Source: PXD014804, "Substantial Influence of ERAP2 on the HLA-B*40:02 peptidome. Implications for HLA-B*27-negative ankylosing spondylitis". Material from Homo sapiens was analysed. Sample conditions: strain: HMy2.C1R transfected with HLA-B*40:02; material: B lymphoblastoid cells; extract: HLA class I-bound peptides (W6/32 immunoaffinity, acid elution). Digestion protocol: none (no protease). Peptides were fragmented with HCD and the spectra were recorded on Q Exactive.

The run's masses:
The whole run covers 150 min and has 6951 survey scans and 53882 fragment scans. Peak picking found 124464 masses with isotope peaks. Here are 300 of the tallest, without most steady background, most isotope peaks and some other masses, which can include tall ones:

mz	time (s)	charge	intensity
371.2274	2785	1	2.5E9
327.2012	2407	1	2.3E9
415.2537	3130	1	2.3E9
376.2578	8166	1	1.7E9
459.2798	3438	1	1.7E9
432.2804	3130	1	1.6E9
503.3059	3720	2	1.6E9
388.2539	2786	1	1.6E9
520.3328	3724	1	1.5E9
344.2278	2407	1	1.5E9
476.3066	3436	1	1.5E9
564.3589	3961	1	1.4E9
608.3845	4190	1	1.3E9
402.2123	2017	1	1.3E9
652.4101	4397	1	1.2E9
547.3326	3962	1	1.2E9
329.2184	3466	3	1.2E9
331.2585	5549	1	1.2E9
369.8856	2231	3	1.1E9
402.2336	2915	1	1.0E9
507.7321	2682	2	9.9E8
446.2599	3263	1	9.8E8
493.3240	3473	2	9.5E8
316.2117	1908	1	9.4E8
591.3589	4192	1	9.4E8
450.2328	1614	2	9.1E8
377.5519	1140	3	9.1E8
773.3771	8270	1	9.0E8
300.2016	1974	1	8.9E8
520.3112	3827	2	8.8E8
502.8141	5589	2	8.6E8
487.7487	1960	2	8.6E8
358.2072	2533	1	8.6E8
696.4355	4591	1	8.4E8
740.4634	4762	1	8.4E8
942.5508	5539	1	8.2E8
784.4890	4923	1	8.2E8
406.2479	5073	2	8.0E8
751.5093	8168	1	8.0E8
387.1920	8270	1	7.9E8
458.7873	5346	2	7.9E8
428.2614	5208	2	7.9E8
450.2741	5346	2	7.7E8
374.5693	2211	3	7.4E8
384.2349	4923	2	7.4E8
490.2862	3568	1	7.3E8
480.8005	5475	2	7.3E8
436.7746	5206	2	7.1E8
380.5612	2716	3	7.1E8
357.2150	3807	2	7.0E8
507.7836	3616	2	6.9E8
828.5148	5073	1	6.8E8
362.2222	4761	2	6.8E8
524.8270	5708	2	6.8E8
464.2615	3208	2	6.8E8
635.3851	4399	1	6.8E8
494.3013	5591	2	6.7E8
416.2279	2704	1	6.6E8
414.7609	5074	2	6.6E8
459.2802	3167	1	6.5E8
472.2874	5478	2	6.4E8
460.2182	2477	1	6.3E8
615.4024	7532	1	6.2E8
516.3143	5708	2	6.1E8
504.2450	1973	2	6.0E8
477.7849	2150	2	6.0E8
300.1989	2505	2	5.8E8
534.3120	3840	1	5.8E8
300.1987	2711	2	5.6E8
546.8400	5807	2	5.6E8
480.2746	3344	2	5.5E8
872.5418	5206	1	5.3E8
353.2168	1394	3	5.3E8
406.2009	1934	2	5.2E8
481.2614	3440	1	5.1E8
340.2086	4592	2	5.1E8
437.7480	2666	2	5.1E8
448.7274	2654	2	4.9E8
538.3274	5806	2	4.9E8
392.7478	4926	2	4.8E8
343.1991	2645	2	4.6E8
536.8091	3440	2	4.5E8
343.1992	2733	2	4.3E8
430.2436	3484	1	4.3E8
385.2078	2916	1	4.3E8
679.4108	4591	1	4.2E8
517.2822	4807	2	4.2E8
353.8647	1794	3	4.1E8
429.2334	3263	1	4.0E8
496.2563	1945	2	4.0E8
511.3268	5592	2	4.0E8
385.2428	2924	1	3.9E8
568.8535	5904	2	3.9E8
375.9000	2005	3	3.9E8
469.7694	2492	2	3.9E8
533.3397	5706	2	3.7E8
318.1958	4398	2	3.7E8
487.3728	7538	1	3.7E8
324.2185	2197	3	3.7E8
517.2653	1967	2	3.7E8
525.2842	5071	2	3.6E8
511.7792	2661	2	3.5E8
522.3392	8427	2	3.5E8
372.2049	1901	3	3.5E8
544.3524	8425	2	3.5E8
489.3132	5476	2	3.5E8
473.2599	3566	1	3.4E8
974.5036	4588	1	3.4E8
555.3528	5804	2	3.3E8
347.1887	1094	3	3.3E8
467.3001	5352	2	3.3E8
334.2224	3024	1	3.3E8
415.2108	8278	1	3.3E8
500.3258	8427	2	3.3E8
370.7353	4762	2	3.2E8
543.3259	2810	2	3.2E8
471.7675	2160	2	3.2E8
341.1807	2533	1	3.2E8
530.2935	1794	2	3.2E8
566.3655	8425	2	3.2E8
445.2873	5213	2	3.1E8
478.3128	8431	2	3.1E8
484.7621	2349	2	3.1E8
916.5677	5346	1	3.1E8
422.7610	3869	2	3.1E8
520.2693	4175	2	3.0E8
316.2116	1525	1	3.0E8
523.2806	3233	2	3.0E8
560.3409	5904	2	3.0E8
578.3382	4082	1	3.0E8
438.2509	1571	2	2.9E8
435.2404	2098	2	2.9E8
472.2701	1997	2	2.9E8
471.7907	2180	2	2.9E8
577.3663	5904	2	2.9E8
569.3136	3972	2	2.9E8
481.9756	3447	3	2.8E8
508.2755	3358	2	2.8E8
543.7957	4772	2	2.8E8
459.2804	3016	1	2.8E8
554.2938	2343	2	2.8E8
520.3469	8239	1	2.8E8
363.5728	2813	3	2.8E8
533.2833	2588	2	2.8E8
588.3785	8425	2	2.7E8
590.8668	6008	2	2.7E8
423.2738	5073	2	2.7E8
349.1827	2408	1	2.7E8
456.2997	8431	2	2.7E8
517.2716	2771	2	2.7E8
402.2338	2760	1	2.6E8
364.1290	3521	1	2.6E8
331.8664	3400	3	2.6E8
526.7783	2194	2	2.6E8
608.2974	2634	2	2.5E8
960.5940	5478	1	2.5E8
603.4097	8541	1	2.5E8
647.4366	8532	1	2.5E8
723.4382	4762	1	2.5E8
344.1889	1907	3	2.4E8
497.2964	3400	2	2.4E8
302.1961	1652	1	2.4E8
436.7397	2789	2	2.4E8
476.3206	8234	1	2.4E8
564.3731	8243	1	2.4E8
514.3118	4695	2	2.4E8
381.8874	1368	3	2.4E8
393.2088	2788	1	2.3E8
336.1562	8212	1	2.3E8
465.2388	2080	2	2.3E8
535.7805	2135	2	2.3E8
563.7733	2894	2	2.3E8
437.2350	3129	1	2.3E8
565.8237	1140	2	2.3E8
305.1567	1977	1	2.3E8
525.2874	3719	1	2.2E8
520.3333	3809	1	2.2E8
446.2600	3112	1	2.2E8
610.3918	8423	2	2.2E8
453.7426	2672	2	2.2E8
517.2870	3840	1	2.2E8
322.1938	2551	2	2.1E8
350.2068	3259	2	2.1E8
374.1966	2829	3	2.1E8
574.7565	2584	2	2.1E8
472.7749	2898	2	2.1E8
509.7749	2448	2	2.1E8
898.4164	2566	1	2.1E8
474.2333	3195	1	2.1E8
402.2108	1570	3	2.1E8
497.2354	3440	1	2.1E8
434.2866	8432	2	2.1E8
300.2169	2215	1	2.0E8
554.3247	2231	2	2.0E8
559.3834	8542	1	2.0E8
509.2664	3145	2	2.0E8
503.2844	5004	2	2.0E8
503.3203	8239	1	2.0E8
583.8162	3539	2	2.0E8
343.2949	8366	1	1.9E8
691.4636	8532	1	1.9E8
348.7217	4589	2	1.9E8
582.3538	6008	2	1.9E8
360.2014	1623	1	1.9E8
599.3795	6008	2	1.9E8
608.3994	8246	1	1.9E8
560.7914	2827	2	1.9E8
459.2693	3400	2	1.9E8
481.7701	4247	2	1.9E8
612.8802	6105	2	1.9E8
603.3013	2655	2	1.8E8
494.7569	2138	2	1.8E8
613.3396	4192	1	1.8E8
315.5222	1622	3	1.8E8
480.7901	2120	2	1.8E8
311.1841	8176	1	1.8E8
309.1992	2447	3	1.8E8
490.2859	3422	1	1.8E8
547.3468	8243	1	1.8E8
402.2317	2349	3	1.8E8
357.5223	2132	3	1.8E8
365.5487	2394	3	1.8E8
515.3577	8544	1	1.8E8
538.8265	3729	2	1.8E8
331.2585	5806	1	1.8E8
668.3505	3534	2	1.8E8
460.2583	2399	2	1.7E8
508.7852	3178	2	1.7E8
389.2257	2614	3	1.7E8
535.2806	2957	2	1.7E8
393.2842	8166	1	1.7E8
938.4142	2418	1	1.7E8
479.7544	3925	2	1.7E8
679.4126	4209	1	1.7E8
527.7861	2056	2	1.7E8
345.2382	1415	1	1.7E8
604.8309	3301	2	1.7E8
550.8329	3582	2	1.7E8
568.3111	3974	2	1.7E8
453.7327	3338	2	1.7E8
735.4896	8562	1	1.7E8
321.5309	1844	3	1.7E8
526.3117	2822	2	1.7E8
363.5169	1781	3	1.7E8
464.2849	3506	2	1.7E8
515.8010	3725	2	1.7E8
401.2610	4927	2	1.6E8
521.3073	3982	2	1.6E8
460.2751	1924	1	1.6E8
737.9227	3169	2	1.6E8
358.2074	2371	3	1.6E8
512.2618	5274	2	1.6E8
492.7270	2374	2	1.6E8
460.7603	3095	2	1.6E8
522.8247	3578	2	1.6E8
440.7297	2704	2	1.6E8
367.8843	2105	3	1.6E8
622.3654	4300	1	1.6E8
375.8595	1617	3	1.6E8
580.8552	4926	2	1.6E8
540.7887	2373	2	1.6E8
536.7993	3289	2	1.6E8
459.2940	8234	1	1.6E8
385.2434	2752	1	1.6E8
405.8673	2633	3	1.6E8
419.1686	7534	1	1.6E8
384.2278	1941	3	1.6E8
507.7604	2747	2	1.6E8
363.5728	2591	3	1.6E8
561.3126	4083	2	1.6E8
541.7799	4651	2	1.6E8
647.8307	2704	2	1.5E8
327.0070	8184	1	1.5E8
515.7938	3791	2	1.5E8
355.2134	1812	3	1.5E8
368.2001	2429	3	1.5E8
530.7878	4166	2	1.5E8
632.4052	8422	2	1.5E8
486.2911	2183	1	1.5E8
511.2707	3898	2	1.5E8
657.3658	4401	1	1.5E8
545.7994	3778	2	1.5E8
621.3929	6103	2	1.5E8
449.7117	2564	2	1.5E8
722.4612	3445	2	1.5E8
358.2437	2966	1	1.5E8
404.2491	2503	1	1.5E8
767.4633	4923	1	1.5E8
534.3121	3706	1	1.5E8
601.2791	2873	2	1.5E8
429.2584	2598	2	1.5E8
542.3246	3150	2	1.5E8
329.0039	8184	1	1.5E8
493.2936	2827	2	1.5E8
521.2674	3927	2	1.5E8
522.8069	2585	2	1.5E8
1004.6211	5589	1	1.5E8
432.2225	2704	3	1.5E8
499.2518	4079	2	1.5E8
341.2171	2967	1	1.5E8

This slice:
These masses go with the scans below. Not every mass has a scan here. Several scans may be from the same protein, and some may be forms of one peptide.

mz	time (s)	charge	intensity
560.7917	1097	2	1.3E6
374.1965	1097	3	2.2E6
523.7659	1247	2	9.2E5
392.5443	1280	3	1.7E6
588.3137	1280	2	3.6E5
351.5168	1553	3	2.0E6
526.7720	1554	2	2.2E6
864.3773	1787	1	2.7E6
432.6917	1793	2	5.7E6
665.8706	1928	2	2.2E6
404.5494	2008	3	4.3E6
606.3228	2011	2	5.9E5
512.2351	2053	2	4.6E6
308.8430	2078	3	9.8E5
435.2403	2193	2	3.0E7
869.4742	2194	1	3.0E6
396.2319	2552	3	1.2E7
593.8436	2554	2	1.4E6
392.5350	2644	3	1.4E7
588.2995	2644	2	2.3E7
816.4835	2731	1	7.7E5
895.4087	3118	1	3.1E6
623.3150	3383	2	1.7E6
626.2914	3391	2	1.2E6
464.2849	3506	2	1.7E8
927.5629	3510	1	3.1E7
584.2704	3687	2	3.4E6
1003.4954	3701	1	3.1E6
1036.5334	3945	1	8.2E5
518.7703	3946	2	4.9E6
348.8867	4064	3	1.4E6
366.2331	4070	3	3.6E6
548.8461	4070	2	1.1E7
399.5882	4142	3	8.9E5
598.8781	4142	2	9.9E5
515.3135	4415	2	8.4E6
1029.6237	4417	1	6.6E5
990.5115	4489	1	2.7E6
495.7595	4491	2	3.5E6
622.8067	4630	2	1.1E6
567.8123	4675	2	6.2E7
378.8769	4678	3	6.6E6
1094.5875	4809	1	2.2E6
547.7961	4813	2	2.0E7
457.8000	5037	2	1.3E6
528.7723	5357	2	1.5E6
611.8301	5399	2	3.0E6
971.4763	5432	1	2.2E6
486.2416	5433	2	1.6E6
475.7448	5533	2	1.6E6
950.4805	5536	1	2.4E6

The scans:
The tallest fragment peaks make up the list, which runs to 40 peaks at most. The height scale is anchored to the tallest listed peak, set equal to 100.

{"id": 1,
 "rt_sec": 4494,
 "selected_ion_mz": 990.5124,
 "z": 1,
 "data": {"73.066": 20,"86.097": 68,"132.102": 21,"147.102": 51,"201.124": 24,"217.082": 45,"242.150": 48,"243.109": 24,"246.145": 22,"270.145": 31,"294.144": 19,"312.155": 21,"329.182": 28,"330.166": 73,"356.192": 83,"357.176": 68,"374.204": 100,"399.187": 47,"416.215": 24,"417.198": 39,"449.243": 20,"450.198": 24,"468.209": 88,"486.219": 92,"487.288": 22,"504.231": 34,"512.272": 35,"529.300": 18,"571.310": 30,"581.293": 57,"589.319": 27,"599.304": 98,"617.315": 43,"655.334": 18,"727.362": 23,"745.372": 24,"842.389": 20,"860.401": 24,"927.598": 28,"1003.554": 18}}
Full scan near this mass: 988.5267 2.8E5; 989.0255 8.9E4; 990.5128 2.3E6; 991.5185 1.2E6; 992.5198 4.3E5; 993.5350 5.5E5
Identified fragments: 132.10 is y1, 246.15 is y2, 374.20 is y3, 487.29 is y4, 217.08 is b2, 330.17 is b3, 417.20 is b4, 504.23 is b5, 617.32 is b6, 745.37 is b7, 356.19 is y3-H2O, 399.19 is b4-H2O, 486.22 is b5-H2O, 599.30 is b6-H2O, 727.36 is b7-H2O, 842.39 is b8-NH3, 589.32 is a6, 201.12 is int. LS, 242.15 is int. IQ, 243.11 is int. QN, 329.18 is int. SIQ, 416.22 is int. SSIQ, 86.10 is immonium L/I
Likeliest peptide: SELSSIQNL
Estimated probability: 0.99

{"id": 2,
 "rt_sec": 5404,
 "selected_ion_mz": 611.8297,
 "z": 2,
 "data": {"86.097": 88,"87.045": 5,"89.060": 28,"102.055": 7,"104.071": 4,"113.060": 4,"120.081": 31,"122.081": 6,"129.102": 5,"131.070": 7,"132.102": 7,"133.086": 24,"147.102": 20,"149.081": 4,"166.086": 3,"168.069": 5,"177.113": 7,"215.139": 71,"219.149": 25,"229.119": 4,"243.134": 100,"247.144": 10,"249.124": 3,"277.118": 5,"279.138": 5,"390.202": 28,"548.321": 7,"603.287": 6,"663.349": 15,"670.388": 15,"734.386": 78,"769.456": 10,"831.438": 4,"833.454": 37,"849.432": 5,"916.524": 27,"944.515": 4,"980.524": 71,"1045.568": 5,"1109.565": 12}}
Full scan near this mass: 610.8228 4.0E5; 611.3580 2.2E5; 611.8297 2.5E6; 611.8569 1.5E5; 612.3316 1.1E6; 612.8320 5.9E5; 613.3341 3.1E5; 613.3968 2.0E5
Identified fragments: 132.10 is y1, 279.14 is y2, 548.32 is y4, 663.35 is y5, 734.39 is y6, 833.45 is y7, 980.52 is y8, 1109.57 is y9, 243.13 is b2, 390.20 is b3, 831.44 is b7, 944.52 is b8, 670.39 is y6-CH4SO, 769.46 is y7-CH4SO, 1045.57 is y9-CH4SO, 215.14 is a2, 916.52 is a8, 219.15 is int. FV-CO, 247.14 is int. FV, 249.12 is int. EF-CO, 277.12 is int. EF, 86.10 is immonium L/I, 102.06 is immonium E, 120.08 is immonium F
Likeliest peptide: IEFVADRLM[Oxidation]L
Estimated probability: 0.99

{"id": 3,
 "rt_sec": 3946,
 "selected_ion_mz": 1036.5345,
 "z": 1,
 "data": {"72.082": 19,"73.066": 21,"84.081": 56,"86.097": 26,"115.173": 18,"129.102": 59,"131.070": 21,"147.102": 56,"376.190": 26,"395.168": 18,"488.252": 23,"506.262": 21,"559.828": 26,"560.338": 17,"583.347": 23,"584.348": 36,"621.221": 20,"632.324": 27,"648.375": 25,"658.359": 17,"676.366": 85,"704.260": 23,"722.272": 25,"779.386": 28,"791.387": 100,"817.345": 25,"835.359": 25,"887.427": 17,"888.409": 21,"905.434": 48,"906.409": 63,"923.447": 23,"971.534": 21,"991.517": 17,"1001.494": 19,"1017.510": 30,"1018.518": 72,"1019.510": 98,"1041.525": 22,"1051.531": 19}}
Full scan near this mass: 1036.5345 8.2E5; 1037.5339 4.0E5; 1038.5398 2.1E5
Identified fragments: 632.32 is y6, 779.39 is y7, 506.26 is b4, 676.37 is b6, 791.39 is b7, 905.43 is b8, 488.25 is b4-H2O, 658.36 is b6-H2O, 887.43 is b8-H2O, 888.41 is b8-NH3, 648.38 is a6, 1018.52 is precursor-H2O, 1019.51 is precursor-NH3, 84.08 is immonium K-NH3, 86.10 is immonium L/I
Likeliest peptide: KEFTGIDNL
Estimated probability: 0.99

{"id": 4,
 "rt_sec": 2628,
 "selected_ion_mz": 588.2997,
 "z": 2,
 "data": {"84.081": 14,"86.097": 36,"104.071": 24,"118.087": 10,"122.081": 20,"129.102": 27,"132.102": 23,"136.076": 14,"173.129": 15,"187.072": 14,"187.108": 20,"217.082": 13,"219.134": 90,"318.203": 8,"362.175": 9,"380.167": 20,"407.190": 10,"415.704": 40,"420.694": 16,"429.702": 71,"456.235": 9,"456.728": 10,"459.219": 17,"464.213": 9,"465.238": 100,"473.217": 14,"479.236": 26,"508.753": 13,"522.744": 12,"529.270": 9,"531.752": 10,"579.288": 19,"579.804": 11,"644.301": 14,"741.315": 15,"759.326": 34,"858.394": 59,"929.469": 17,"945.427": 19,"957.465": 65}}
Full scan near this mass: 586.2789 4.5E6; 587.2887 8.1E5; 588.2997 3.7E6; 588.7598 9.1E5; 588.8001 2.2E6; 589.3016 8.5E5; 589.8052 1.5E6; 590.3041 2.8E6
Identified fragments: 132.10 is y1, 219.13 is y2, 318.20 is y3, 529.27 is b4, 644.30 is b5, 759.33 is b6, 380.17 is b6^2, 858.39 is b7, 429.70 is b7^2, 957.47 is b8, 479.24 is b8^2, 741.32 is b6-H2O, 420.69 is b7-H2O^2, 929.47 is a8, 579.29 is precursor-H2O^2, 187.11 is int. VS, 84.08 is immonium K-NH3, 86.10 is immonium L/I
Likeliest peptide: REKDDDVVSL
Estimated probability: 0.99

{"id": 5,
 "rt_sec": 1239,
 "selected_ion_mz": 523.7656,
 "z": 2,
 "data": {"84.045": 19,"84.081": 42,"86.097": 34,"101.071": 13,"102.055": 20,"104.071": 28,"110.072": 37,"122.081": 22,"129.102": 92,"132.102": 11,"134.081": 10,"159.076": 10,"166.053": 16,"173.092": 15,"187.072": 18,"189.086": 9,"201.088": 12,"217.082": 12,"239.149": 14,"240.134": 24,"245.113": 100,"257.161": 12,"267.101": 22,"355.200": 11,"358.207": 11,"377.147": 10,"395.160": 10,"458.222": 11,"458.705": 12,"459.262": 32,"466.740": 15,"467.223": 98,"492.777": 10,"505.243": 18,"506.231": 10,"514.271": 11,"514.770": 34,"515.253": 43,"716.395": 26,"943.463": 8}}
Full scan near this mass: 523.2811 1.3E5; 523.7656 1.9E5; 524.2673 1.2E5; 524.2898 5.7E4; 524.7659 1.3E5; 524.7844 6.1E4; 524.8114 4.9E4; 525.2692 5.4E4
Identified fragments: 132.10 is y1, 458.22 is b7^2, 514.77 is precursor-H2O^2, 515.25 is precursor-NH3^2, 84.05 is immonium E-H2O, 86.10 is immonium L/I, 101.07 is immonium Q, 102.06 is immonium E
Likeliest peptide: REEESQRL
Estimated probability: 0.60

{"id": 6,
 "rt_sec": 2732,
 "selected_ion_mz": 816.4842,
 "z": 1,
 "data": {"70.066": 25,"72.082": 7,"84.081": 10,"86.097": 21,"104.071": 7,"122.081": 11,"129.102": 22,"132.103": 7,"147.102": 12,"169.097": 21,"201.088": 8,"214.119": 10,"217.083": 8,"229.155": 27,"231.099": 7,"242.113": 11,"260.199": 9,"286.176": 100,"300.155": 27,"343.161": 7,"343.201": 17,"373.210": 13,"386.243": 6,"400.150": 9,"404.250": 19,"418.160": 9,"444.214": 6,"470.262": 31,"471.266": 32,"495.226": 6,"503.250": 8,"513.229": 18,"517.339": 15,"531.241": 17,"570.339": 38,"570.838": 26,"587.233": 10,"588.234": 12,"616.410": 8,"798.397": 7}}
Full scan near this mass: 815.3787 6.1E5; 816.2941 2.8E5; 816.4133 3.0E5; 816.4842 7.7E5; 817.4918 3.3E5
Identified fragments: 132.10 is y1, 260.20 is y2, 404.25 is y4, 517.34 is y5, 616.41 is y6, 201.09 is b2, 300.16 is b3, 470.26 is b5, 386.24 is y4-H2O, 72.08 is immonium V, 84.08 is immonium K-NH3, 86.10 is immonium L/I
Likeliest peptide: AEVIGSKL
Estimated probability: 0.99

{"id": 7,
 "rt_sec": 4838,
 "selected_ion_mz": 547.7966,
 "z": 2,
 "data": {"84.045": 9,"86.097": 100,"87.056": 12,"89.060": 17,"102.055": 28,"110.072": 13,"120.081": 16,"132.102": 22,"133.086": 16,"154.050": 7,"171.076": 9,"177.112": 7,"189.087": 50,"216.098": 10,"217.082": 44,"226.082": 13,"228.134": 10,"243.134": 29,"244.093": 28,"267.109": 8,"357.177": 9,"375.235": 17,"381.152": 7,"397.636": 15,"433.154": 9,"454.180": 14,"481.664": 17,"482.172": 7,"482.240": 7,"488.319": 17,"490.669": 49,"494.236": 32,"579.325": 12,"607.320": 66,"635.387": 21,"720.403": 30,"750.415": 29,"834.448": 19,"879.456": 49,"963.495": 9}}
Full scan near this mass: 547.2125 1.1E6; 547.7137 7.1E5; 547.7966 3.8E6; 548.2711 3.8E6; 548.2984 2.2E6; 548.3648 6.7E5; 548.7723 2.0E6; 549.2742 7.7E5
Identified fragments: 132.10 is y1, 267.11 is b2, 381.15 is b3, 494.24 is b4, 607.32 is b5, 720.40 is b6, 834.45 is b7, 963.50 is b8, 243.13 is y2-H2O, 357.18 is y3-H2O, 579.33 is a5, 84.05 is immonium E-H2O, 86.10 is immonium L/I, 87.06 is immonium N, 102.06 is immonium E, 110.07 is immonium H
Likeliest peptide: HENLLINEL
Estimated probability: 0.99

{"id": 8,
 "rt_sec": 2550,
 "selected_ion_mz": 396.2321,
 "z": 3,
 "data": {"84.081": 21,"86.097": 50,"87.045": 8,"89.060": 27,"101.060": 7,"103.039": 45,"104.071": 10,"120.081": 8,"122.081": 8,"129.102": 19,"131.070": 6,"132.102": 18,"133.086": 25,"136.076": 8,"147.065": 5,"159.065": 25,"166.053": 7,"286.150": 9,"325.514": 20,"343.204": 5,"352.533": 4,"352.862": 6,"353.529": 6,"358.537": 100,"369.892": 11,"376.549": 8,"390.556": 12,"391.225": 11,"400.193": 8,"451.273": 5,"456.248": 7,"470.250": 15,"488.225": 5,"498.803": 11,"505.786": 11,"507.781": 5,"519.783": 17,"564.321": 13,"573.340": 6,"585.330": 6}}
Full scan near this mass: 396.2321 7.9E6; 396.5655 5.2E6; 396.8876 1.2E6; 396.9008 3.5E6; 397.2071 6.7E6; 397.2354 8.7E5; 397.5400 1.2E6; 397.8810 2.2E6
Identified fragments: 132.10 is y1, 451.27 is y7^2, 286.15 is b2, 400.19 is b3, 470.25 is b7-NH3^2, 519.78 is b8-NH3^2, 390.56 is precursor-NH3^3, 86.10 is immonium L/I, 120.08 is immonium F
Likeliest peptide: RENPRRFVI
Estimated probability: 0.90

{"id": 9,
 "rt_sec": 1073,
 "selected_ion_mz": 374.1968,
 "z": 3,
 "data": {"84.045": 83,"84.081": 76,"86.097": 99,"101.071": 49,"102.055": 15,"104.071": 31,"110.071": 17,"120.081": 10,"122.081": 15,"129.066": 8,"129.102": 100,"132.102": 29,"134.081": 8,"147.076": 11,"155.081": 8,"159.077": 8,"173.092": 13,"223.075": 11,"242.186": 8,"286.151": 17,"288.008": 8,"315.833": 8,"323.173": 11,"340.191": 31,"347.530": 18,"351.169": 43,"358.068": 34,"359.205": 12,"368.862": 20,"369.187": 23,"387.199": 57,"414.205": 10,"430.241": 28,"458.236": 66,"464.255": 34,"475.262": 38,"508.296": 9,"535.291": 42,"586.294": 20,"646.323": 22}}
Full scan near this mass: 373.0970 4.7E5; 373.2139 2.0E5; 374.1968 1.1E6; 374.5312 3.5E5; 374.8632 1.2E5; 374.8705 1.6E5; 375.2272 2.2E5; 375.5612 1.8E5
Identified fragments: 223.08 is y2, 351.17 is y3, 464.26 is y4, 535.29 is y5, 286.15 is b2, 387.20 is b3, 458.24 is b4, 586.29 is b5, 159.08 is y2-CH4SO, 646.32 is y6-NH3, 369.19 is b3-H2O, 359.21 is a3, 430.24 is a4, 84.05 is immonium E-H2O, 84.08 is immonium K-NH3, 86.10 is immonium L/I, 101.07 is immonium Q, 102.06 is immonium E
Likeliest peptide: RETAQAIKGM[Oxidation]
Estimated probability: 0.99

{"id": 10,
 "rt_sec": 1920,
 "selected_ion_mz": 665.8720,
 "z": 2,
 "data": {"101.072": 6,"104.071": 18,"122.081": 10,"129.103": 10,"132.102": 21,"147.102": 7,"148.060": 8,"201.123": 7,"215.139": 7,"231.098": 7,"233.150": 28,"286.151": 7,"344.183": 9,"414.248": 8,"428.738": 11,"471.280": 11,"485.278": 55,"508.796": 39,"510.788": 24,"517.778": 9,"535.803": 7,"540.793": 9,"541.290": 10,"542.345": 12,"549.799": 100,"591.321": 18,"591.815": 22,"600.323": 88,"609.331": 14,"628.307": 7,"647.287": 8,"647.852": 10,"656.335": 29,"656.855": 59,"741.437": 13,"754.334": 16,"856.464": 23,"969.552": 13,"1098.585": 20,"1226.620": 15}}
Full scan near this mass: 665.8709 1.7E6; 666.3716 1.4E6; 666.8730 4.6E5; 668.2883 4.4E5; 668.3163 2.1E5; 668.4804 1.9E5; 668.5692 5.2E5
Identified fragments: 132.10 is y1, 233.15 is y2, 286.15 is b2, 414.25 is b3, 542.35 is b4, 741.44 is b6, 856.46 is b7, 428.74 is b7^2, 969.55 is b8, 485.28 is b8^2, 1098.59 is b9, 549.80 is b9^2, 600.32 is b10^2, 215.14 is y2-H2O, 344.18 is y3-H2O, 540.79 is b9-H2O^2, 541.29 is b9-NH3^2, 591.32 is b10-H2O^2, 591.82 is b10-NH3^2, 231.10 is int. ET, 101.07 is immonium Q
Likeliest peptide: REKKAQDIETL
Estimated probability: 0.99

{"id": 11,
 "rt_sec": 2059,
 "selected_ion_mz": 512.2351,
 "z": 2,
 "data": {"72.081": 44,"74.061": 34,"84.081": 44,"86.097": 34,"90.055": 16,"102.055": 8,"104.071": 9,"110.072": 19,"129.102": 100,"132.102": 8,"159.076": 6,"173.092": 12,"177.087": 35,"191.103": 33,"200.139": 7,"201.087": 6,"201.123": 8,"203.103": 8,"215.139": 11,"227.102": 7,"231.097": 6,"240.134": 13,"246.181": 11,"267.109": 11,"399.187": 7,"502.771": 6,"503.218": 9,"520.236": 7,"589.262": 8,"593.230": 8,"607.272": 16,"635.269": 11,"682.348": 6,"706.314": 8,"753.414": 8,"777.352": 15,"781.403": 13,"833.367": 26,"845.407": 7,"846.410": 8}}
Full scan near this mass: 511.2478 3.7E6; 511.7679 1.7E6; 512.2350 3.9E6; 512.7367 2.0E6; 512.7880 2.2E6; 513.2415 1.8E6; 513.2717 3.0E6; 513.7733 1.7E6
Identified fragments: 90.06 is y1, 191.10 is y2, 520.24 is b4, 607.27 is b5, 833.37 is b7, 173.09 is y2-H2O, 399.19 is y4-H2O, 240.13 is b2-H2O, 503.22 is b4-NH3, 589.26 is b5-H2O, 74.06 is immonium T, 84.08 is immonium K-NH3, 102.06 is immonium E
Likeliest peptide: KEFDSPETA
Estimated probability: 0.99

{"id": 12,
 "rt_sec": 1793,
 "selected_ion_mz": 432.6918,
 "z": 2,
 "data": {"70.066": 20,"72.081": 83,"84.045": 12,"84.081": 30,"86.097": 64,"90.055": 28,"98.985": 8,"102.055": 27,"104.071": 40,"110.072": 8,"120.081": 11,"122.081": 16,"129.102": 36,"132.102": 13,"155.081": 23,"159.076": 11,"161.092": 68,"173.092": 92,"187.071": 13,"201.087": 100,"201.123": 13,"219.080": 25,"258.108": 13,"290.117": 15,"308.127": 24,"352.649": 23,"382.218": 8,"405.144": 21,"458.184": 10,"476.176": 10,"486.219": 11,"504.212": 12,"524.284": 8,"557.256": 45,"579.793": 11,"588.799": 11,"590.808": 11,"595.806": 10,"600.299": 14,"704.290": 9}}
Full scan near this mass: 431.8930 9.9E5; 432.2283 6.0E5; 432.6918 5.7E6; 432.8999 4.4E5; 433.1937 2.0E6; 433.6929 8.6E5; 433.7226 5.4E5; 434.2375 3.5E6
Identified fragments: 90.06 is y1, 161.09 is y2, 308.13 is y3, 201.09 is b2, 486.22 is b5, 557.26 is b6, 704.29 is b7, 290.12 is y3-H2O, 600.30 is y7-CH4SO, 173.09 is a2, 159.08 is int. DA-CO, 187.07 is int. DA, 219.08 is int. AM[Oxidation], 258.11 is int. DAA, 405.14 is int. DAAM[Oxidation], 72.08 is immonium V, 84.05 is immonium E-H2O, 102.06 is immonium E
Likeliest peptide: AEVDAAM[Oxidation]AA
Estimated probability: 0.99

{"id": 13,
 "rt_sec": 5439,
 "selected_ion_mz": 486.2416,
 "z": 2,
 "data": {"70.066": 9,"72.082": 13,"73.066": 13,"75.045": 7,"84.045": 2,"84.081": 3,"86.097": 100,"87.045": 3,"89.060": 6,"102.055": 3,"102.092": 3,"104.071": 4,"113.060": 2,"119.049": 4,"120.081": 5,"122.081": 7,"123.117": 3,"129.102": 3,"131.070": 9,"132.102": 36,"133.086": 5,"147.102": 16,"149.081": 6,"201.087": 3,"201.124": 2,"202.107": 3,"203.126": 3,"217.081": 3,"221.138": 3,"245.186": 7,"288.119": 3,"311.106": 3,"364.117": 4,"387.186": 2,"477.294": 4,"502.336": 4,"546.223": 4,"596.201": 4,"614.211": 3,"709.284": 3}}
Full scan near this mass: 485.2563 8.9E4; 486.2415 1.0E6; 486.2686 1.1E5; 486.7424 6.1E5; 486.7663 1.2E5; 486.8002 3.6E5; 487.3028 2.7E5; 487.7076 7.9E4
Identified fragments: 132.10 is y1, 245.19 is y2, 217.08 is b2, 364.12 is b3, 614.21 is b5, 596.20 is b5-H2O, 709.28 is b6-H2O, 201.12 is int. SL, 311.11 is int. M[Oxidation]Y, 84.05 is immonium E-H2O, 86.10 is immonium L/I, 102.06 is immonium E
Likeliest peptide: SEM[Oxidation]YSLLI
Estimated probability: 0.90

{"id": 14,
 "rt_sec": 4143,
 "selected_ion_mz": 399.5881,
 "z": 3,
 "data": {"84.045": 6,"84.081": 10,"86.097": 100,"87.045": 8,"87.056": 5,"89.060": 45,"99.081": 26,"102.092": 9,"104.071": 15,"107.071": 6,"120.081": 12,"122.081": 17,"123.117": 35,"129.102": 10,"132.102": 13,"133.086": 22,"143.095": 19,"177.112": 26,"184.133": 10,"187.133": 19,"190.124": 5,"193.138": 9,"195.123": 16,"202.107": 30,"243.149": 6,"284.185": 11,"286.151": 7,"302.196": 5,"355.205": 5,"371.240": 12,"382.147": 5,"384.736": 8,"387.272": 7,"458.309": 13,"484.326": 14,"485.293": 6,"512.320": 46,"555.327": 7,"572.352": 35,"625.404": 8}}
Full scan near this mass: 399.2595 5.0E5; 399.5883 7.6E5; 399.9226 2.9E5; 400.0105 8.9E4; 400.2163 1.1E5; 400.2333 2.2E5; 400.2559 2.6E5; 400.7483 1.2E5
Identified fragments: 132.10 is y1, 387.27 is y3, 458.31 is y4, 572.35 is y5, 286.15 is b2, 512.32 is b4, 625.40 is b5, 555.33 is y5-NH3, 371.24 is a3, 484.33 is a4, 84.05 is immonium E-H2O, 86.10 is immonium L/I, 87.06 is immonium N
Likeliest peptide: REIIINAVRI
Estimated probability: 0.99

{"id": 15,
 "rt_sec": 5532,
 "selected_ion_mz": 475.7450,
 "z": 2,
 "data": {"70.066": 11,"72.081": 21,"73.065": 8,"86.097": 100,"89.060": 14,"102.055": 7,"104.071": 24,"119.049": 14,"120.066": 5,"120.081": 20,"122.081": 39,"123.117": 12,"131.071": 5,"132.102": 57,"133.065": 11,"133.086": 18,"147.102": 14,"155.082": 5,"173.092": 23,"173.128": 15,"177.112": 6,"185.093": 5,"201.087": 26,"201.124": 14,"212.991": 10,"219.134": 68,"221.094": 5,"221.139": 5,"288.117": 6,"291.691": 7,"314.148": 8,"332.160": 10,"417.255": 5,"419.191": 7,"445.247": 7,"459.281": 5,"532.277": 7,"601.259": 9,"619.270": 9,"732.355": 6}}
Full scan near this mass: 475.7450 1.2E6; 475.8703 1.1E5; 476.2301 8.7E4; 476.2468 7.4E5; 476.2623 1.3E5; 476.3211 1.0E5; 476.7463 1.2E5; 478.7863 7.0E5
Identified fragments: 132.10 is y1, 219.13 is y2, 201.09 is b2, 288.12 is b3, 619.27 is b6, 732.36 is b7, 201.12 is y2-H2O, 601.26 is b6-H2O, 173.09 is a2, 185.09 is int. SP, 314.15 is int. PSF-H2O, 332.16 is int. PSF, 419.19 is int. SPSF, 445.25 is int. PSFL, 532.28 is int. PSFLS, 70.07 is immonium P, 86.10 is immonium L/I, 102.06 is immonium E, 120.08 is immonium F
Likeliest peptide: AESPSFLSL
Estimated probability: 0.99

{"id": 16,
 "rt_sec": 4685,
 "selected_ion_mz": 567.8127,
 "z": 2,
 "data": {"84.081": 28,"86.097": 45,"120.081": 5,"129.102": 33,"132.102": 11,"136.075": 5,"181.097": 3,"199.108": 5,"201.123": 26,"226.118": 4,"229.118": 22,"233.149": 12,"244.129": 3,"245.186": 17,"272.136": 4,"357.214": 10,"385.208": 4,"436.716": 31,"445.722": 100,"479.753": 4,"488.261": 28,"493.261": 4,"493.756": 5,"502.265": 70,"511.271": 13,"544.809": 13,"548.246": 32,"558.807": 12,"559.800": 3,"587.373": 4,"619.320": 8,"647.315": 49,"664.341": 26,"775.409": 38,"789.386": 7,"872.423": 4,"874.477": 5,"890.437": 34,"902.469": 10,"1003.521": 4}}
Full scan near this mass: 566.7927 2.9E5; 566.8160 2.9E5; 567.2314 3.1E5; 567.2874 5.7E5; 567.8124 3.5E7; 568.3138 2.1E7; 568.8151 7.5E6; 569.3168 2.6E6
Identified fragments: 132.10 is y1, 245.19 is y2, 587.37 is y5, 272.14 is b2, 548.25 is b4, 647.32 is b5, 775.41 is b6, 890.44 is b7, 445.72 is b7^2, 1003.52 is b8, 502.27 is b8^2, 872.42 is b7-H2O, 436.72 is b7-H2O^2, 493.26 is b8-H2O^2, 493.76 is b8-NH3^2, 619.32 is a5, 558.81 is precursor-H2O^2, 201.12 is int. EV-CO, 229.12 is int. EV, 244.13 is int. KD, 357.21 is int. EVK, 84.08 is immonium K-NH3, 86.10 is immonium L/I, 120.08 is immonium F
Likeliest peptide: RDFEVKDLL
Estimated probability: 0.99

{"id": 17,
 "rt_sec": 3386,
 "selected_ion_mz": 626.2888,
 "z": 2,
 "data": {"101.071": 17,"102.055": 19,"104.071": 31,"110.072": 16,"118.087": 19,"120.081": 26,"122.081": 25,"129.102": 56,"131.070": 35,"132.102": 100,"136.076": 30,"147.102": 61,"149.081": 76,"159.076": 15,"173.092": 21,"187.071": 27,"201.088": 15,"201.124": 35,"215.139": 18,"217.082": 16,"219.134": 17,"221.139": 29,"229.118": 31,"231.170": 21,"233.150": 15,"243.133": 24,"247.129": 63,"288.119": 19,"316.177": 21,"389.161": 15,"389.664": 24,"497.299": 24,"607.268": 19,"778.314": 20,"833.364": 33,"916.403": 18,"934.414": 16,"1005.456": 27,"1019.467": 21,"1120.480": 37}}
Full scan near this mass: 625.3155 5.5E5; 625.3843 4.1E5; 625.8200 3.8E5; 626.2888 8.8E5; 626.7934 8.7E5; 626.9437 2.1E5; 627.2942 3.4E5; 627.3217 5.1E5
Identified fragments: 132.10 is y1, 247.13 is y2, 607.27 is b5, 833.36 is b7, 934.41 is b8, 1005.46 is b9, 1120.48 is b10, 229.12 is y2-H2O, 916.40 is b8-H2O, 288.12 is int. TAD, 102.06 is immonium E, 120.08 is immonium F
Likeliest peptide: KEFDSPETADL
Estimated probability: 0.99

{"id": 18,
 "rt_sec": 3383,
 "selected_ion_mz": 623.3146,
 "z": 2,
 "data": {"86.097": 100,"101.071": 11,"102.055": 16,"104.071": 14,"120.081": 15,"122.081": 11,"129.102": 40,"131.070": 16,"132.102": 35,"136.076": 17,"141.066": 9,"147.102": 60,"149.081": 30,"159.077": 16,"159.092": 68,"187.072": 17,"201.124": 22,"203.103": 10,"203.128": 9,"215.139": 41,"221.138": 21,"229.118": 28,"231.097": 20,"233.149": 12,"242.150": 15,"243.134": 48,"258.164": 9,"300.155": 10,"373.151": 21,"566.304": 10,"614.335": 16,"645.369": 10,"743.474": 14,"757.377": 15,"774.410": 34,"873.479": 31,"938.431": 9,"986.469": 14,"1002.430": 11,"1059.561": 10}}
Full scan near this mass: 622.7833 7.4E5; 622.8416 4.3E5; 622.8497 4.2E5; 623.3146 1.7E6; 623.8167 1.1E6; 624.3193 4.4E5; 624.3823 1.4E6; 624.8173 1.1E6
Identified fragments: 132.10 is y1, 645.37 is y5, 774.41 is y6, 873.48 is y7, 1059.56 is y8, 187.07 is b2, 373.15 is b3, 986.47 is b8, 242.15 is y2-H2O, 243.13 is y2-NH3, 159.08 is a2, 201.12 is int. VE-CO, 229.12 is int. VE, 86.10 is immonium L/I, 101.07 is immonium Q, 102.06 is immonium E, 159.09 is immonium W
Likeliest peptide: GEWVERTQQL
Estimated probability: 0.99

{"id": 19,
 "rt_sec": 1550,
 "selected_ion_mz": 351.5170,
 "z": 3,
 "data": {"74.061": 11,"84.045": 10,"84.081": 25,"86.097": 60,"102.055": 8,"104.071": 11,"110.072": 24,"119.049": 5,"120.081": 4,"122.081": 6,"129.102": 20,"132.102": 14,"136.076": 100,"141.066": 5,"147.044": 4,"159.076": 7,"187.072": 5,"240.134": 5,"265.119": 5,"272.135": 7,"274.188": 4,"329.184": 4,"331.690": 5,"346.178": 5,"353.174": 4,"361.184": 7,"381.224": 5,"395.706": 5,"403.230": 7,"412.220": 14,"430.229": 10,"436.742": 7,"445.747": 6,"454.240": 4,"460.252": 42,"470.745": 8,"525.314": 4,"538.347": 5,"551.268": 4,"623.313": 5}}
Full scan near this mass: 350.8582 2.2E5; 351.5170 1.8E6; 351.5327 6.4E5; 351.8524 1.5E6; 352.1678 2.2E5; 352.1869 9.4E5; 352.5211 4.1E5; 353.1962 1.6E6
Identified fragments: 274.19 is y2, 403.23 is y3, 460.25 is y4, 623.31 is y5, 329.18 is b3, 430.23 is b4, 240.13 is b2-H2O, 412.22 is b4-H2O, 74.06 is immonium T, 84.05 is immonium E-H2O, 84.08 is immonium K-NH3, 102.06 is immonium E, 136.08 is immonium Y
Likeliest peptide: KEATYGERV
Estimated probability: 0.99

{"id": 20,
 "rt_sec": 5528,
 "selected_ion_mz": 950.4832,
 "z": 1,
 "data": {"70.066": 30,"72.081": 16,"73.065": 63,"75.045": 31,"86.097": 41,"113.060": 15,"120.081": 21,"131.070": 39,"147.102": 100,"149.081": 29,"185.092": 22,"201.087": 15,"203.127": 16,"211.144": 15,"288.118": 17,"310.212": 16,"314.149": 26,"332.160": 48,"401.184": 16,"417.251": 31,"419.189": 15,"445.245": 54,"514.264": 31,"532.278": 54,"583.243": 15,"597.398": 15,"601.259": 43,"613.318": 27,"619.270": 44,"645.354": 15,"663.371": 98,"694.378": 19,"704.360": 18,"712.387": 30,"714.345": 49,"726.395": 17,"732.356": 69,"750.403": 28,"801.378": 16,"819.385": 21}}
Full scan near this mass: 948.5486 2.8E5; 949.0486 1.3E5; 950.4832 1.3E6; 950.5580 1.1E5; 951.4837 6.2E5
Same neutral mass as scan 15, in a different charge state and at about the same time. The peaks in common include that scan's b2, b3, b6 and b7.
Identified fragments: 663.37 is y6, 750.40 is y7, 201.09 is b2, 288.12 is b3, 619.27 is b6, 732.36 is b7, 819.39 is b8, 645.35 is y6-H2O, 601.26 is b6-H2O, 714.35 is b7-H2O, 801.38 is b8-H2O, 704.36 is a7, 314.15 is int. PSF-H2O, 332.16 is int. PSF, 419.19 is int. SPSF, 445.25 is int. PSFL, 532.28 is int. PSFLS, 70.07 is immonium P, 86.10 is immonium L/I, 120.08 is immonium F
Likeliest peptide: AESPSFLSL
Estimated probability: 0.99

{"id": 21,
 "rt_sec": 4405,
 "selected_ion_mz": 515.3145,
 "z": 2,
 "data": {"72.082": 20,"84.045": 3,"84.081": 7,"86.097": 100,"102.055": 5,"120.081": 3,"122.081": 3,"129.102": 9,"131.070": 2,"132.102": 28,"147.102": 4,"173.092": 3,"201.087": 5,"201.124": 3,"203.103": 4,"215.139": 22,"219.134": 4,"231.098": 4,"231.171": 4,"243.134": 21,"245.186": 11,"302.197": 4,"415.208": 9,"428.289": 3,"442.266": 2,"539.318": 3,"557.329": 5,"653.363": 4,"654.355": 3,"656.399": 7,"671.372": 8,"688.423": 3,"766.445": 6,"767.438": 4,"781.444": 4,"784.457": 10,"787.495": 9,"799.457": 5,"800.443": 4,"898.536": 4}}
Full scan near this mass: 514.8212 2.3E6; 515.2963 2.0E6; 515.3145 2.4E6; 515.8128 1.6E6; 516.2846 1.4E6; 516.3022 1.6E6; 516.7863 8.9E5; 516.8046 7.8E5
Identified fragments: 132.10 is y1, 231.17 is y2, 688.42 is y6, 787.50 is y7, 243.13 is b2, 799.46 is b7, 781.44 is b7-H2O, 215.14 is a2, 201.12 is int. SL, 428.29 is int. KSLV, 72.08 is immonium V, 84.05 is immonium E-H2O, 84.08 is immonium K-NH3, 86.10 is immonium L/I, 102.06 is immonium E
Likeliest peptide: LEVEKSLVL
Estimated probability: 0.99

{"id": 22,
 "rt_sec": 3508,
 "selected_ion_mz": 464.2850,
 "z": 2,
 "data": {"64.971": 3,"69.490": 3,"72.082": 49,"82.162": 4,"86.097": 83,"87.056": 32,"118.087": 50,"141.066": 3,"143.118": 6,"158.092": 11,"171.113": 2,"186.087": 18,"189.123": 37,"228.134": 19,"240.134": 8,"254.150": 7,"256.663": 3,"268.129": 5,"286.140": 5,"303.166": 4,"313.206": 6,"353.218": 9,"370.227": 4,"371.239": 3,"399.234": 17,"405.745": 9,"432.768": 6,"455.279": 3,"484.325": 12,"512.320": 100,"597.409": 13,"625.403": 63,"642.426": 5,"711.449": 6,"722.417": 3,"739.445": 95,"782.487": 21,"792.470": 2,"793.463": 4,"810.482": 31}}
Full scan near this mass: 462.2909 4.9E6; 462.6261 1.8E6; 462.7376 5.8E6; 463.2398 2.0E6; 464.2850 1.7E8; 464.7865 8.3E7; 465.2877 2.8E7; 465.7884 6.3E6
Compared with scan 14, this peptide measures about 269.19 Da lighter. The peaks in common include that scan's b4 and b5. Shifted by that mass: scan 14's y3 to 118.09 (y1 here), y4 to 189.12 (y2 here), y5 to 303.17 (y3 here).
Identified fragments: 118.09 is y1, 189.12 is y2, 303.17 is y3, 399.23 is b3, 512.32 is b4, 256.66 is b4^2, 625.40 is b5, 313.21 is b5^2, 739.45 is b6, 370.23 is b6^2, 810.48 is b7, 405.75 is b7^2, 171.11 is y2-H2O, 286.14 is y3-NH3, 722.42 is b6-NH3, 792.47 is b7-H2O, 793.46 is b7-NH3, 371.24 is a3, 484.33 is a4, 597.41 is a5, 711.45 is a6, 782.49 is a7, 455.28 is precursor-H2O^2, 158.09 is int. NA-CO, 186.09 is int. NA, 228.13 is int. IN, 72.08 is immonium V, 86.10 is immonium L/I, 87.06 is immonium N
Likeliest peptide: REIIINAV
Estimated probability: 0.99

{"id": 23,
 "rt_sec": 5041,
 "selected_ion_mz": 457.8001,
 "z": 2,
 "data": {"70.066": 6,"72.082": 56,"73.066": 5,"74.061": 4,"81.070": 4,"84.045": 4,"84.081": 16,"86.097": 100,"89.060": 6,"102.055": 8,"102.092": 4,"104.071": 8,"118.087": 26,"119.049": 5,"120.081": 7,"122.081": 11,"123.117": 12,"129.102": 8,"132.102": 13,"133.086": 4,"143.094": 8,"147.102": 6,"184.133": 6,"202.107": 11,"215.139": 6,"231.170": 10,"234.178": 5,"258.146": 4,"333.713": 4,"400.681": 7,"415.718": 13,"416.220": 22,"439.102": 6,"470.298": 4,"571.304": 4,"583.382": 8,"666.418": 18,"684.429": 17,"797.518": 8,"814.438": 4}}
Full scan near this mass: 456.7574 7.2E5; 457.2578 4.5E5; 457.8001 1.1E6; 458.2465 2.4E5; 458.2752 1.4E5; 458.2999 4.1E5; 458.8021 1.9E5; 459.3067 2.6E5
Identified fragments: 118.09 is y1, 231.17 is y2, 258.15 is b2, 470.30 is b4, 583.38 is b5, 684.43 is b6, 797.52 is b7, 666.42 is b6-H2O, 333.71 is b6-H2O^2, 215.14 is int. LT, 72.08 is immonium V, 74.06 is immonium T, 84.05 is immonium E-H2O, 84.08 is immonium K-NH3, 86.10 is immonium L/I, 102.06 is immonium E
Likeliest peptide: KEVLLTLV
Estimated probability: 0.99

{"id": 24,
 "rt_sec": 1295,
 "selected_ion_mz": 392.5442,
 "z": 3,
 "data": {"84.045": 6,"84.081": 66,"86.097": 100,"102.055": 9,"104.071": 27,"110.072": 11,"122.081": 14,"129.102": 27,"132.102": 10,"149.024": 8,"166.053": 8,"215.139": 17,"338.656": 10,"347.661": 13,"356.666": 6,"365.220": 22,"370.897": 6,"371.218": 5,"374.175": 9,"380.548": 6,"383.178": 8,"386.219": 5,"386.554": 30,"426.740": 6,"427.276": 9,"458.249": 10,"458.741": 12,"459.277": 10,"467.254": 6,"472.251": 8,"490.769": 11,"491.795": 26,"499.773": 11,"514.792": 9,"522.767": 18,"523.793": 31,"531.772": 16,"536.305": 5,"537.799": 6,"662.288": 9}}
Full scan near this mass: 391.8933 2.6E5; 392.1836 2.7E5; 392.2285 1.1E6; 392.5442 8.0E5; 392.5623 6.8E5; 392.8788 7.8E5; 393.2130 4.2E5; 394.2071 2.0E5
Identified fragments: 132.10 is y1, 467.25 is y7^2, 531.77 is y8^2, 522.77 is b8^2, 458.74 is y7-NH3^2, 499.77 is y8-CH4SO^2, 215.14 is a2, 84.05 is immonium E-H2O, 84.08 is immonium K-NH3, 86.10 is immonium L/I, 102.06 is immonium E
Likeliest peptide: LEQKNRQM[Oxidation]L
Estimated probability: 0.90

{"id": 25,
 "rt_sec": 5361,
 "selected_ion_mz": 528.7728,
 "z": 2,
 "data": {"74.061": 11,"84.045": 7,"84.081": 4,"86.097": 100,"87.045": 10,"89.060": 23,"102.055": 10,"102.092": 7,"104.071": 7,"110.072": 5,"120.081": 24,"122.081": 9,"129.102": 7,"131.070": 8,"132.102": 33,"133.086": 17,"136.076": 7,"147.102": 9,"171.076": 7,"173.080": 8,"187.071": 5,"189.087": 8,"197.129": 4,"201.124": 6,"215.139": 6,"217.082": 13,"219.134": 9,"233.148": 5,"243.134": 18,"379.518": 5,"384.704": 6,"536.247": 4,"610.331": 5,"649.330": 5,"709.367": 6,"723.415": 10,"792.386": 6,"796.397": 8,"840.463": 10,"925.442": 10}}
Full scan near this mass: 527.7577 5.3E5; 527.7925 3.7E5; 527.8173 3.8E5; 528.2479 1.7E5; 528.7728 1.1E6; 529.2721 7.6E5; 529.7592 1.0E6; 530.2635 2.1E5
Identified fragments: 132.10 is y1, 840.46 is y6, 217.08 is b2, 536.25 is b4, 649.33 is b5, 796.40 is b6, 925.44 is b7, 243.13 is y2-H2O, 74.06 is a1, 189.09 is a2, 84.05 is immonium E-H2O, 86.10 is immonium L/I, 102.06 is immonium E, 120.08 is immonium F, 136.08 is immonium Y
Likeliest peptide: TDYRIFEL
Estimated probability: 0.99

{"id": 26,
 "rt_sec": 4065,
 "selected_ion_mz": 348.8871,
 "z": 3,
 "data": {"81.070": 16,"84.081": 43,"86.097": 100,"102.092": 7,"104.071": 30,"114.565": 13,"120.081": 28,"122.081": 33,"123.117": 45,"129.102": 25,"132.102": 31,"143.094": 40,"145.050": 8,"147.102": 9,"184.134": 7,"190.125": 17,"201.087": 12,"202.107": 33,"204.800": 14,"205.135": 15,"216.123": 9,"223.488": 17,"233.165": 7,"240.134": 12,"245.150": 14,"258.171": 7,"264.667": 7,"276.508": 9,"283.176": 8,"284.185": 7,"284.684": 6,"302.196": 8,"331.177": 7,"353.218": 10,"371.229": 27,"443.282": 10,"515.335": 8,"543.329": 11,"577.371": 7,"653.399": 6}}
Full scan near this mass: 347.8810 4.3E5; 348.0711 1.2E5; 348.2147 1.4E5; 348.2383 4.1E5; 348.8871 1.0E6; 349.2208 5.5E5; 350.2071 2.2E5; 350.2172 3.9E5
Identified fragments: 132.10 is y1, 577.37 is y5, 371.23 is b3, 653.40 is b6, 240.13 is b2-H2O, 353.22 is b3-H2O, 283.18 is int. PGK, 543.33 is int. PGKFL, 84.08 is immonium K-NH3, 86.10 is immonium L/I, 120.08 is immonium F
Likeliest peptide: KELPGKFLL
Estimated probability: 0.99

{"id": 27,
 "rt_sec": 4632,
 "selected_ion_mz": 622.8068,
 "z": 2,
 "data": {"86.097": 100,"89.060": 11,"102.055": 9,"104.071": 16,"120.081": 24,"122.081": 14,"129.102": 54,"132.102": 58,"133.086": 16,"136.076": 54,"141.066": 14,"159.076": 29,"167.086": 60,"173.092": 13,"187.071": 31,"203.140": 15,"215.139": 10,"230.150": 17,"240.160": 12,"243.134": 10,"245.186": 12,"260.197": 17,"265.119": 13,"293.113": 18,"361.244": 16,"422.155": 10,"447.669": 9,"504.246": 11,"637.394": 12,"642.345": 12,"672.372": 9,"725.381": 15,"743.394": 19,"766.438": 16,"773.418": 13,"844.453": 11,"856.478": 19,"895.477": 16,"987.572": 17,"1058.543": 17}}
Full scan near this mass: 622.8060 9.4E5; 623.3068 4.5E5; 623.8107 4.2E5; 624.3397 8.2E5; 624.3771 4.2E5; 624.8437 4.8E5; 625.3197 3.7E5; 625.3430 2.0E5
Identified fragments: 132.10 is y1, 260.20 is y2, 361.24 is y3, 637.39 is y5, 766.44 is y6, 895.48 is y7, 1058.54 is y8, 187.07 is b2, 159.08 is a2, 215.14 is int. IT, 230.15 is int. TK, 265.12 is int. EY-CO, 293.11 is int. EY, 422.16 is int. EYE, 86.10 is immonium L/I, 102.06 is immonium E, 136.08 is immonium Y
Likeliest peptide: GEYEEYITKL
Estimated probability: 0.99

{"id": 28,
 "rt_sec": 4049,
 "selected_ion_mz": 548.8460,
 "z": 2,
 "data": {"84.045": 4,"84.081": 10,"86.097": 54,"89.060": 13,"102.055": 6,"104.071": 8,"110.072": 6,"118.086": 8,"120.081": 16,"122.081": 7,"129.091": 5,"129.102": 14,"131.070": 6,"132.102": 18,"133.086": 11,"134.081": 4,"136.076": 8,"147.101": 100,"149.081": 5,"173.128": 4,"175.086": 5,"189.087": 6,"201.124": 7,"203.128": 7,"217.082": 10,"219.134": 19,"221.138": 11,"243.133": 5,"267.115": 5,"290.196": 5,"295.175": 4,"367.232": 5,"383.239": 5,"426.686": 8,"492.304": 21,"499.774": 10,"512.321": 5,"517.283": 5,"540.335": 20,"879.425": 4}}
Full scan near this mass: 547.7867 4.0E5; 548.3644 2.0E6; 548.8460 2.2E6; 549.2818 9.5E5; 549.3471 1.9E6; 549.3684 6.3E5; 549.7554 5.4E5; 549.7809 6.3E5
Identified fragments: 132.10 is y1, 512.32 is b4, 383.24 is b6^2, 540.34 is precursor-NH3^2, 84.05 is immonium E-H2O, 86.10 is immonium L/I, 102.06 is immonium E
Likeliest peptide: RELIPRSIL
Estimated probability: 0.90

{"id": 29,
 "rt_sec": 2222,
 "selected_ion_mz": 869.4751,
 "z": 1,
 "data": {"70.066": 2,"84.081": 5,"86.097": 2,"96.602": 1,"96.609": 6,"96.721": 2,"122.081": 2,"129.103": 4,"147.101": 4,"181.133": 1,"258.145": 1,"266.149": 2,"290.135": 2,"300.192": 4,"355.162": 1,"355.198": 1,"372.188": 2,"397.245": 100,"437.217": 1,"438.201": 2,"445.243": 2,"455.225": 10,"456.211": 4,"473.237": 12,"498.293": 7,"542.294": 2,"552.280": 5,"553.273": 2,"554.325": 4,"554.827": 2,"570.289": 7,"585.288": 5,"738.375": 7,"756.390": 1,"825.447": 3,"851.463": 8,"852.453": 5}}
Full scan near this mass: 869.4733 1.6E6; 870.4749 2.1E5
Identified fragments: 300.19 is y3, 397.25 is y4, 498.29 is y5, 258.15 is b2, 372.19 is b3, 473.24 is b4, 570.29 is b5, 738.38 is b7, 455.23 is b4-H2O, 456.21 is b4-NH3, 552.28 is b5-H2O, 445.24 is a4, 542.29 is a5, 851.46 is precursor-H2O, 852.45 is precursor-NH3, 266.15 is int. PPA, 70.07 is immonium P, 84.08 is immonium K-NH3, 86.10 is immonium L/I
Likeliest peptide: KENTPPAL
Estimated probability: 0.99

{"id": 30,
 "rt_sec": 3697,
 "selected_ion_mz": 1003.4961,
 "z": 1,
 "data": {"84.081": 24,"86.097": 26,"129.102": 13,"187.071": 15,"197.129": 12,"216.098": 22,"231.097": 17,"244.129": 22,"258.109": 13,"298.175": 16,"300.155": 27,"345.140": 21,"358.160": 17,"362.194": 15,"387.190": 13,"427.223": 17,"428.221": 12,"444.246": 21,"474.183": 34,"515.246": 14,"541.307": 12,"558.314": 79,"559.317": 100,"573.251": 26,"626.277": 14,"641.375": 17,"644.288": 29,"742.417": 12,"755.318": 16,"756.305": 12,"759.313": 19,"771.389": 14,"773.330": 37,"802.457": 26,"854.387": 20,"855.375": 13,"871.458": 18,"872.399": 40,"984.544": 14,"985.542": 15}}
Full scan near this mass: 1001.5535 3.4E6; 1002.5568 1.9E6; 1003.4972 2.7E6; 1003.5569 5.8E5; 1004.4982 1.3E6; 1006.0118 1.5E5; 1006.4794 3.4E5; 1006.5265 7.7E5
Identified fragments: 187.07 is b2, 300.16 is b3, 387.19 is b4, 515.25 is b5, 644.29 is b6, 773.33 is b7, 872.40 is b8, 626.28 is b6-H2O, 755.32 is b7-H2O, 756.31 is b7-NH3, 854.39 is b8-H2O, 855.38 is b8-NH3, 345.14 is int. SQE, 358.16 is int. EEV, 474.18 is int. SQEE, 86.10 is immonium L/I
Likeliest peptide: GEISQEEVL
Estimated probability: 0.99

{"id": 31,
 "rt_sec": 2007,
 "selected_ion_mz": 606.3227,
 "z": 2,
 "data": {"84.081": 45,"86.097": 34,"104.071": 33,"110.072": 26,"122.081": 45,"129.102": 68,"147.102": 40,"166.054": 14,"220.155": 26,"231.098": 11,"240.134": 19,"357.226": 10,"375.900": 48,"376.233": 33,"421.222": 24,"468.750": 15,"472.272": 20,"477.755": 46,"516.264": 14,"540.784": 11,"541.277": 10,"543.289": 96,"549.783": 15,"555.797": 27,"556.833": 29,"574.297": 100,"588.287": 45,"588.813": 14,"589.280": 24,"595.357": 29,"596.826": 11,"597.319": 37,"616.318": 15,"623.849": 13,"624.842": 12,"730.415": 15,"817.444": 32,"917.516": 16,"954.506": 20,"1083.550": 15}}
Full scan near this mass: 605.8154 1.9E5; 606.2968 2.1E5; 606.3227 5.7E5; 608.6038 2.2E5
Identified fragments: 730.42 is y6, 817.44 is y7, 954.51 is y8, 477.76 is y8^2, 1083.55 is y9, 540.78 is b9^2, 468.75 is y8-H2O^2, 240.13 is b2-H2O, 597.32 is precursor-H2O^2, 84.08 is immonium K-NH3, 86.10 is immonium L/I, 110.07 is immonium H
Likeliest peptide: KEHSAELERL
Estimated probability: 0.99

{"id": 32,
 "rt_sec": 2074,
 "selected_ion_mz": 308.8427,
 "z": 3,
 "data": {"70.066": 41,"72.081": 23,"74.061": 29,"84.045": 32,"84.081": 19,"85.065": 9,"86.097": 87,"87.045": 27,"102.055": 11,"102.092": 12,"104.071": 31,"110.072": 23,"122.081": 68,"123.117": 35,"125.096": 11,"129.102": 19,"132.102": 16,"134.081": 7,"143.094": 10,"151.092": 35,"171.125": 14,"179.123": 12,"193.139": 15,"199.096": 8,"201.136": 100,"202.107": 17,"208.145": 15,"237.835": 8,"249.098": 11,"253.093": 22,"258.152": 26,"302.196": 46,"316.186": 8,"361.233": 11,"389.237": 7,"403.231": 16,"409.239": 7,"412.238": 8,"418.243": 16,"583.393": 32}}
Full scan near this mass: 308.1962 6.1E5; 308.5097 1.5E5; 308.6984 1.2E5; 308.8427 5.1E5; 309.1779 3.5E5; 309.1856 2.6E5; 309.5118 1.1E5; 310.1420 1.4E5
Identified fragments: 132.10 is y1, 316.19 is y3, 412.24 is y7^2, 403.23 is y7-H2O^2, 74.06 is a1, 70.07 is immonium P, 84.05 is immonium E-H2O, 84.08 is immonium K-NH3, 86.10 is immonium L/I, 102.06 is immonium E, 110.07 is immonium H
Likeliest peptide: TEHIKPSL
Estimated probability: 0.90

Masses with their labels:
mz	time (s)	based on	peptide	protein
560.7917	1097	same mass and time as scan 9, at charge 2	RETAQAIKGM[Oxidation]	RPL17
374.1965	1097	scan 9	RETAQAIKGM[Oxidation]	RPL17
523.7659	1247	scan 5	REEESQRL (uncertain)	CEP164, if the peptide is right
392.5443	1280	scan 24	LEQKNRQM[Oxidation]L	CEP164
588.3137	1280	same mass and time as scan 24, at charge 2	LEQKNRQM[Oxidation]L	CEP164
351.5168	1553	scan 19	KEATYGERV	RRM2
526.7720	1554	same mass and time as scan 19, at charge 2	KEATYGERV	RRM2
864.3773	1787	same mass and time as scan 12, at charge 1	AEVDAAM[Oxidation]AA	HNRNPA2B1
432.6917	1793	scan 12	AEVDAAM[Oxidation]AA	HNRNPA2B1
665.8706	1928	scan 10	REKKAQDIETL	SUPT6H
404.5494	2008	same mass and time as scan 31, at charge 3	KEHSAELERL	CEP164
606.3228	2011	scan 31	KEHSAELERL	CEP164
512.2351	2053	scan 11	KEFDSPETA	RCBTB1
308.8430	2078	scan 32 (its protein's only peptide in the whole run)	TEHIKPSL	HAUS6 (rests on one peptide)
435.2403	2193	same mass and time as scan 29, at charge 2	KENTPPAL	RRM2
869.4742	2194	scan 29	KENTPPAL	RRM2
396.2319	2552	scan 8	RENPRRFVI	RRM2
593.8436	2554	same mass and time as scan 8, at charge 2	RENPRRFVI	RRM2
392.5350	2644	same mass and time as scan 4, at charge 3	REKDDDVVSL	NET1
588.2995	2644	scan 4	REKDDDVVSL	NET1
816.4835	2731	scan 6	AEVIGSKL	MDN1
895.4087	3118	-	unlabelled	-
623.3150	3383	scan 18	GEWVERTQQL	MDN1
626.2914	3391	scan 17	KEFDSPETADL	RCBTB1
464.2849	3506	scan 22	REIIINAV	RRM2
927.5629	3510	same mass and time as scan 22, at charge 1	REIIINAV	RRM2
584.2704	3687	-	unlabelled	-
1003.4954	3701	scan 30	GEISQEEVL	CCNF
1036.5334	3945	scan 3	KEFTGIDNL	MDN1
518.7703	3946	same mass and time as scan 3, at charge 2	KEFTGIDNL	MDN1
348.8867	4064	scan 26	KELPGKFLL	SUPT6H
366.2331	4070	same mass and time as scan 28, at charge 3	RELIPRSIL	LDB1
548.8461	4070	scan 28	RELIPRSIL	LDB1
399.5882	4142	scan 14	REIIINAVRI	RRM2
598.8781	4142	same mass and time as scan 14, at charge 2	REIIINAVRI	RRM2
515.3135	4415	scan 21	LEVEKSLVL	MDN1
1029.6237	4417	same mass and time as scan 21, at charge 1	LEVEKSLVL	MDN1
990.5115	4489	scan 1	SELSSIQNL	MDN1
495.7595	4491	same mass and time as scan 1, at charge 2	SELSSIQNL	MDN1
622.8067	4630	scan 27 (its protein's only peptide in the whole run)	GEYEEYITKL	OAT (rests on one peptide)
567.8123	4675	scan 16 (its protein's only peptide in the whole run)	RDFEVKDLL	CCNG1 (rests on one peptide)
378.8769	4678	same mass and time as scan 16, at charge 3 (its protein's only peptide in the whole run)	RDFEVKDLL	CCNG1 (rests on one peptide)
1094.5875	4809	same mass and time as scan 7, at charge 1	HENLLINEL	CEP20
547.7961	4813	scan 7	HENLLINEL	CEP20
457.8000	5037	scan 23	KEVLLTLV	CCNF
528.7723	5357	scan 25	TDYRIFEL	LDB1
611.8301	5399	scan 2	IEFVADRLM[Oxidation]L	RRM2
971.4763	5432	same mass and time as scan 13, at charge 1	SEM[Oxidation]YSLLI	RRM2 (or a close relative)
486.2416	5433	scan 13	SEM[Oxidation]YSLLI	RRM2 (or a close relative)
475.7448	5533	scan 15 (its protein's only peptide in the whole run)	AESPSFLSL	NCK2 (rests on one peptide)
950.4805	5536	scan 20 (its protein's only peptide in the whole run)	AESPSFLSL	NCK2 (rests on one peptide)

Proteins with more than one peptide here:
- Scans 1, 3, 6, 18 and 21: 5 peptides of Midasin (MDN1, Q9NU22). These scans cover residues 594-601, 1485-1493, 1695-1703, 3099-3108 and 4010-4018 of its 5596 residues.
- Scans 2, 8, 13, 14, 19, 22 and 29: 7 peptides of Ribonucleoside-diphosphate reductase subunit M2 (RRM2, P31350). These scans cover residues 30-37, 74-82, 173-180, 217-225, 290-299 and 324-333 of its 389 residues. 1 of the peptides could also come from a close relative.
- Scans 10 and 26: 2 peptides of Transcription elongation factor SPT6 (SUPT6H, Q7KZ85). These scans cover residues 826-836 and 1466-1474 of its 1726 residues.
- Scans 11 and 17: 2 peptides of RCC1 and BTB domain-containing protein 1 (RCBTB1, Q8NDN9). These scans cover residues 362-372 of its 531 residues.
- Scans 23 and 30: 2 peptides of Cyclin-F (CCNF, P41002). These scans cover residues 414-421 and 523-531 of its 786 residues.
- Scans 24 and 31: 2 peptides of Centrosomal protein of 164 kDa (CEP164, Q9UPV0). These scans cover residues 714-722 and 768-777 of its 1460 residues. Scan 5 may belong here too.
- Scans 25 and 28: 2 peptides of LIM domain-binding protein 1 (LDB1, Q86U70). These scans cover residues 67-74 and 205-213 of its 411 residues.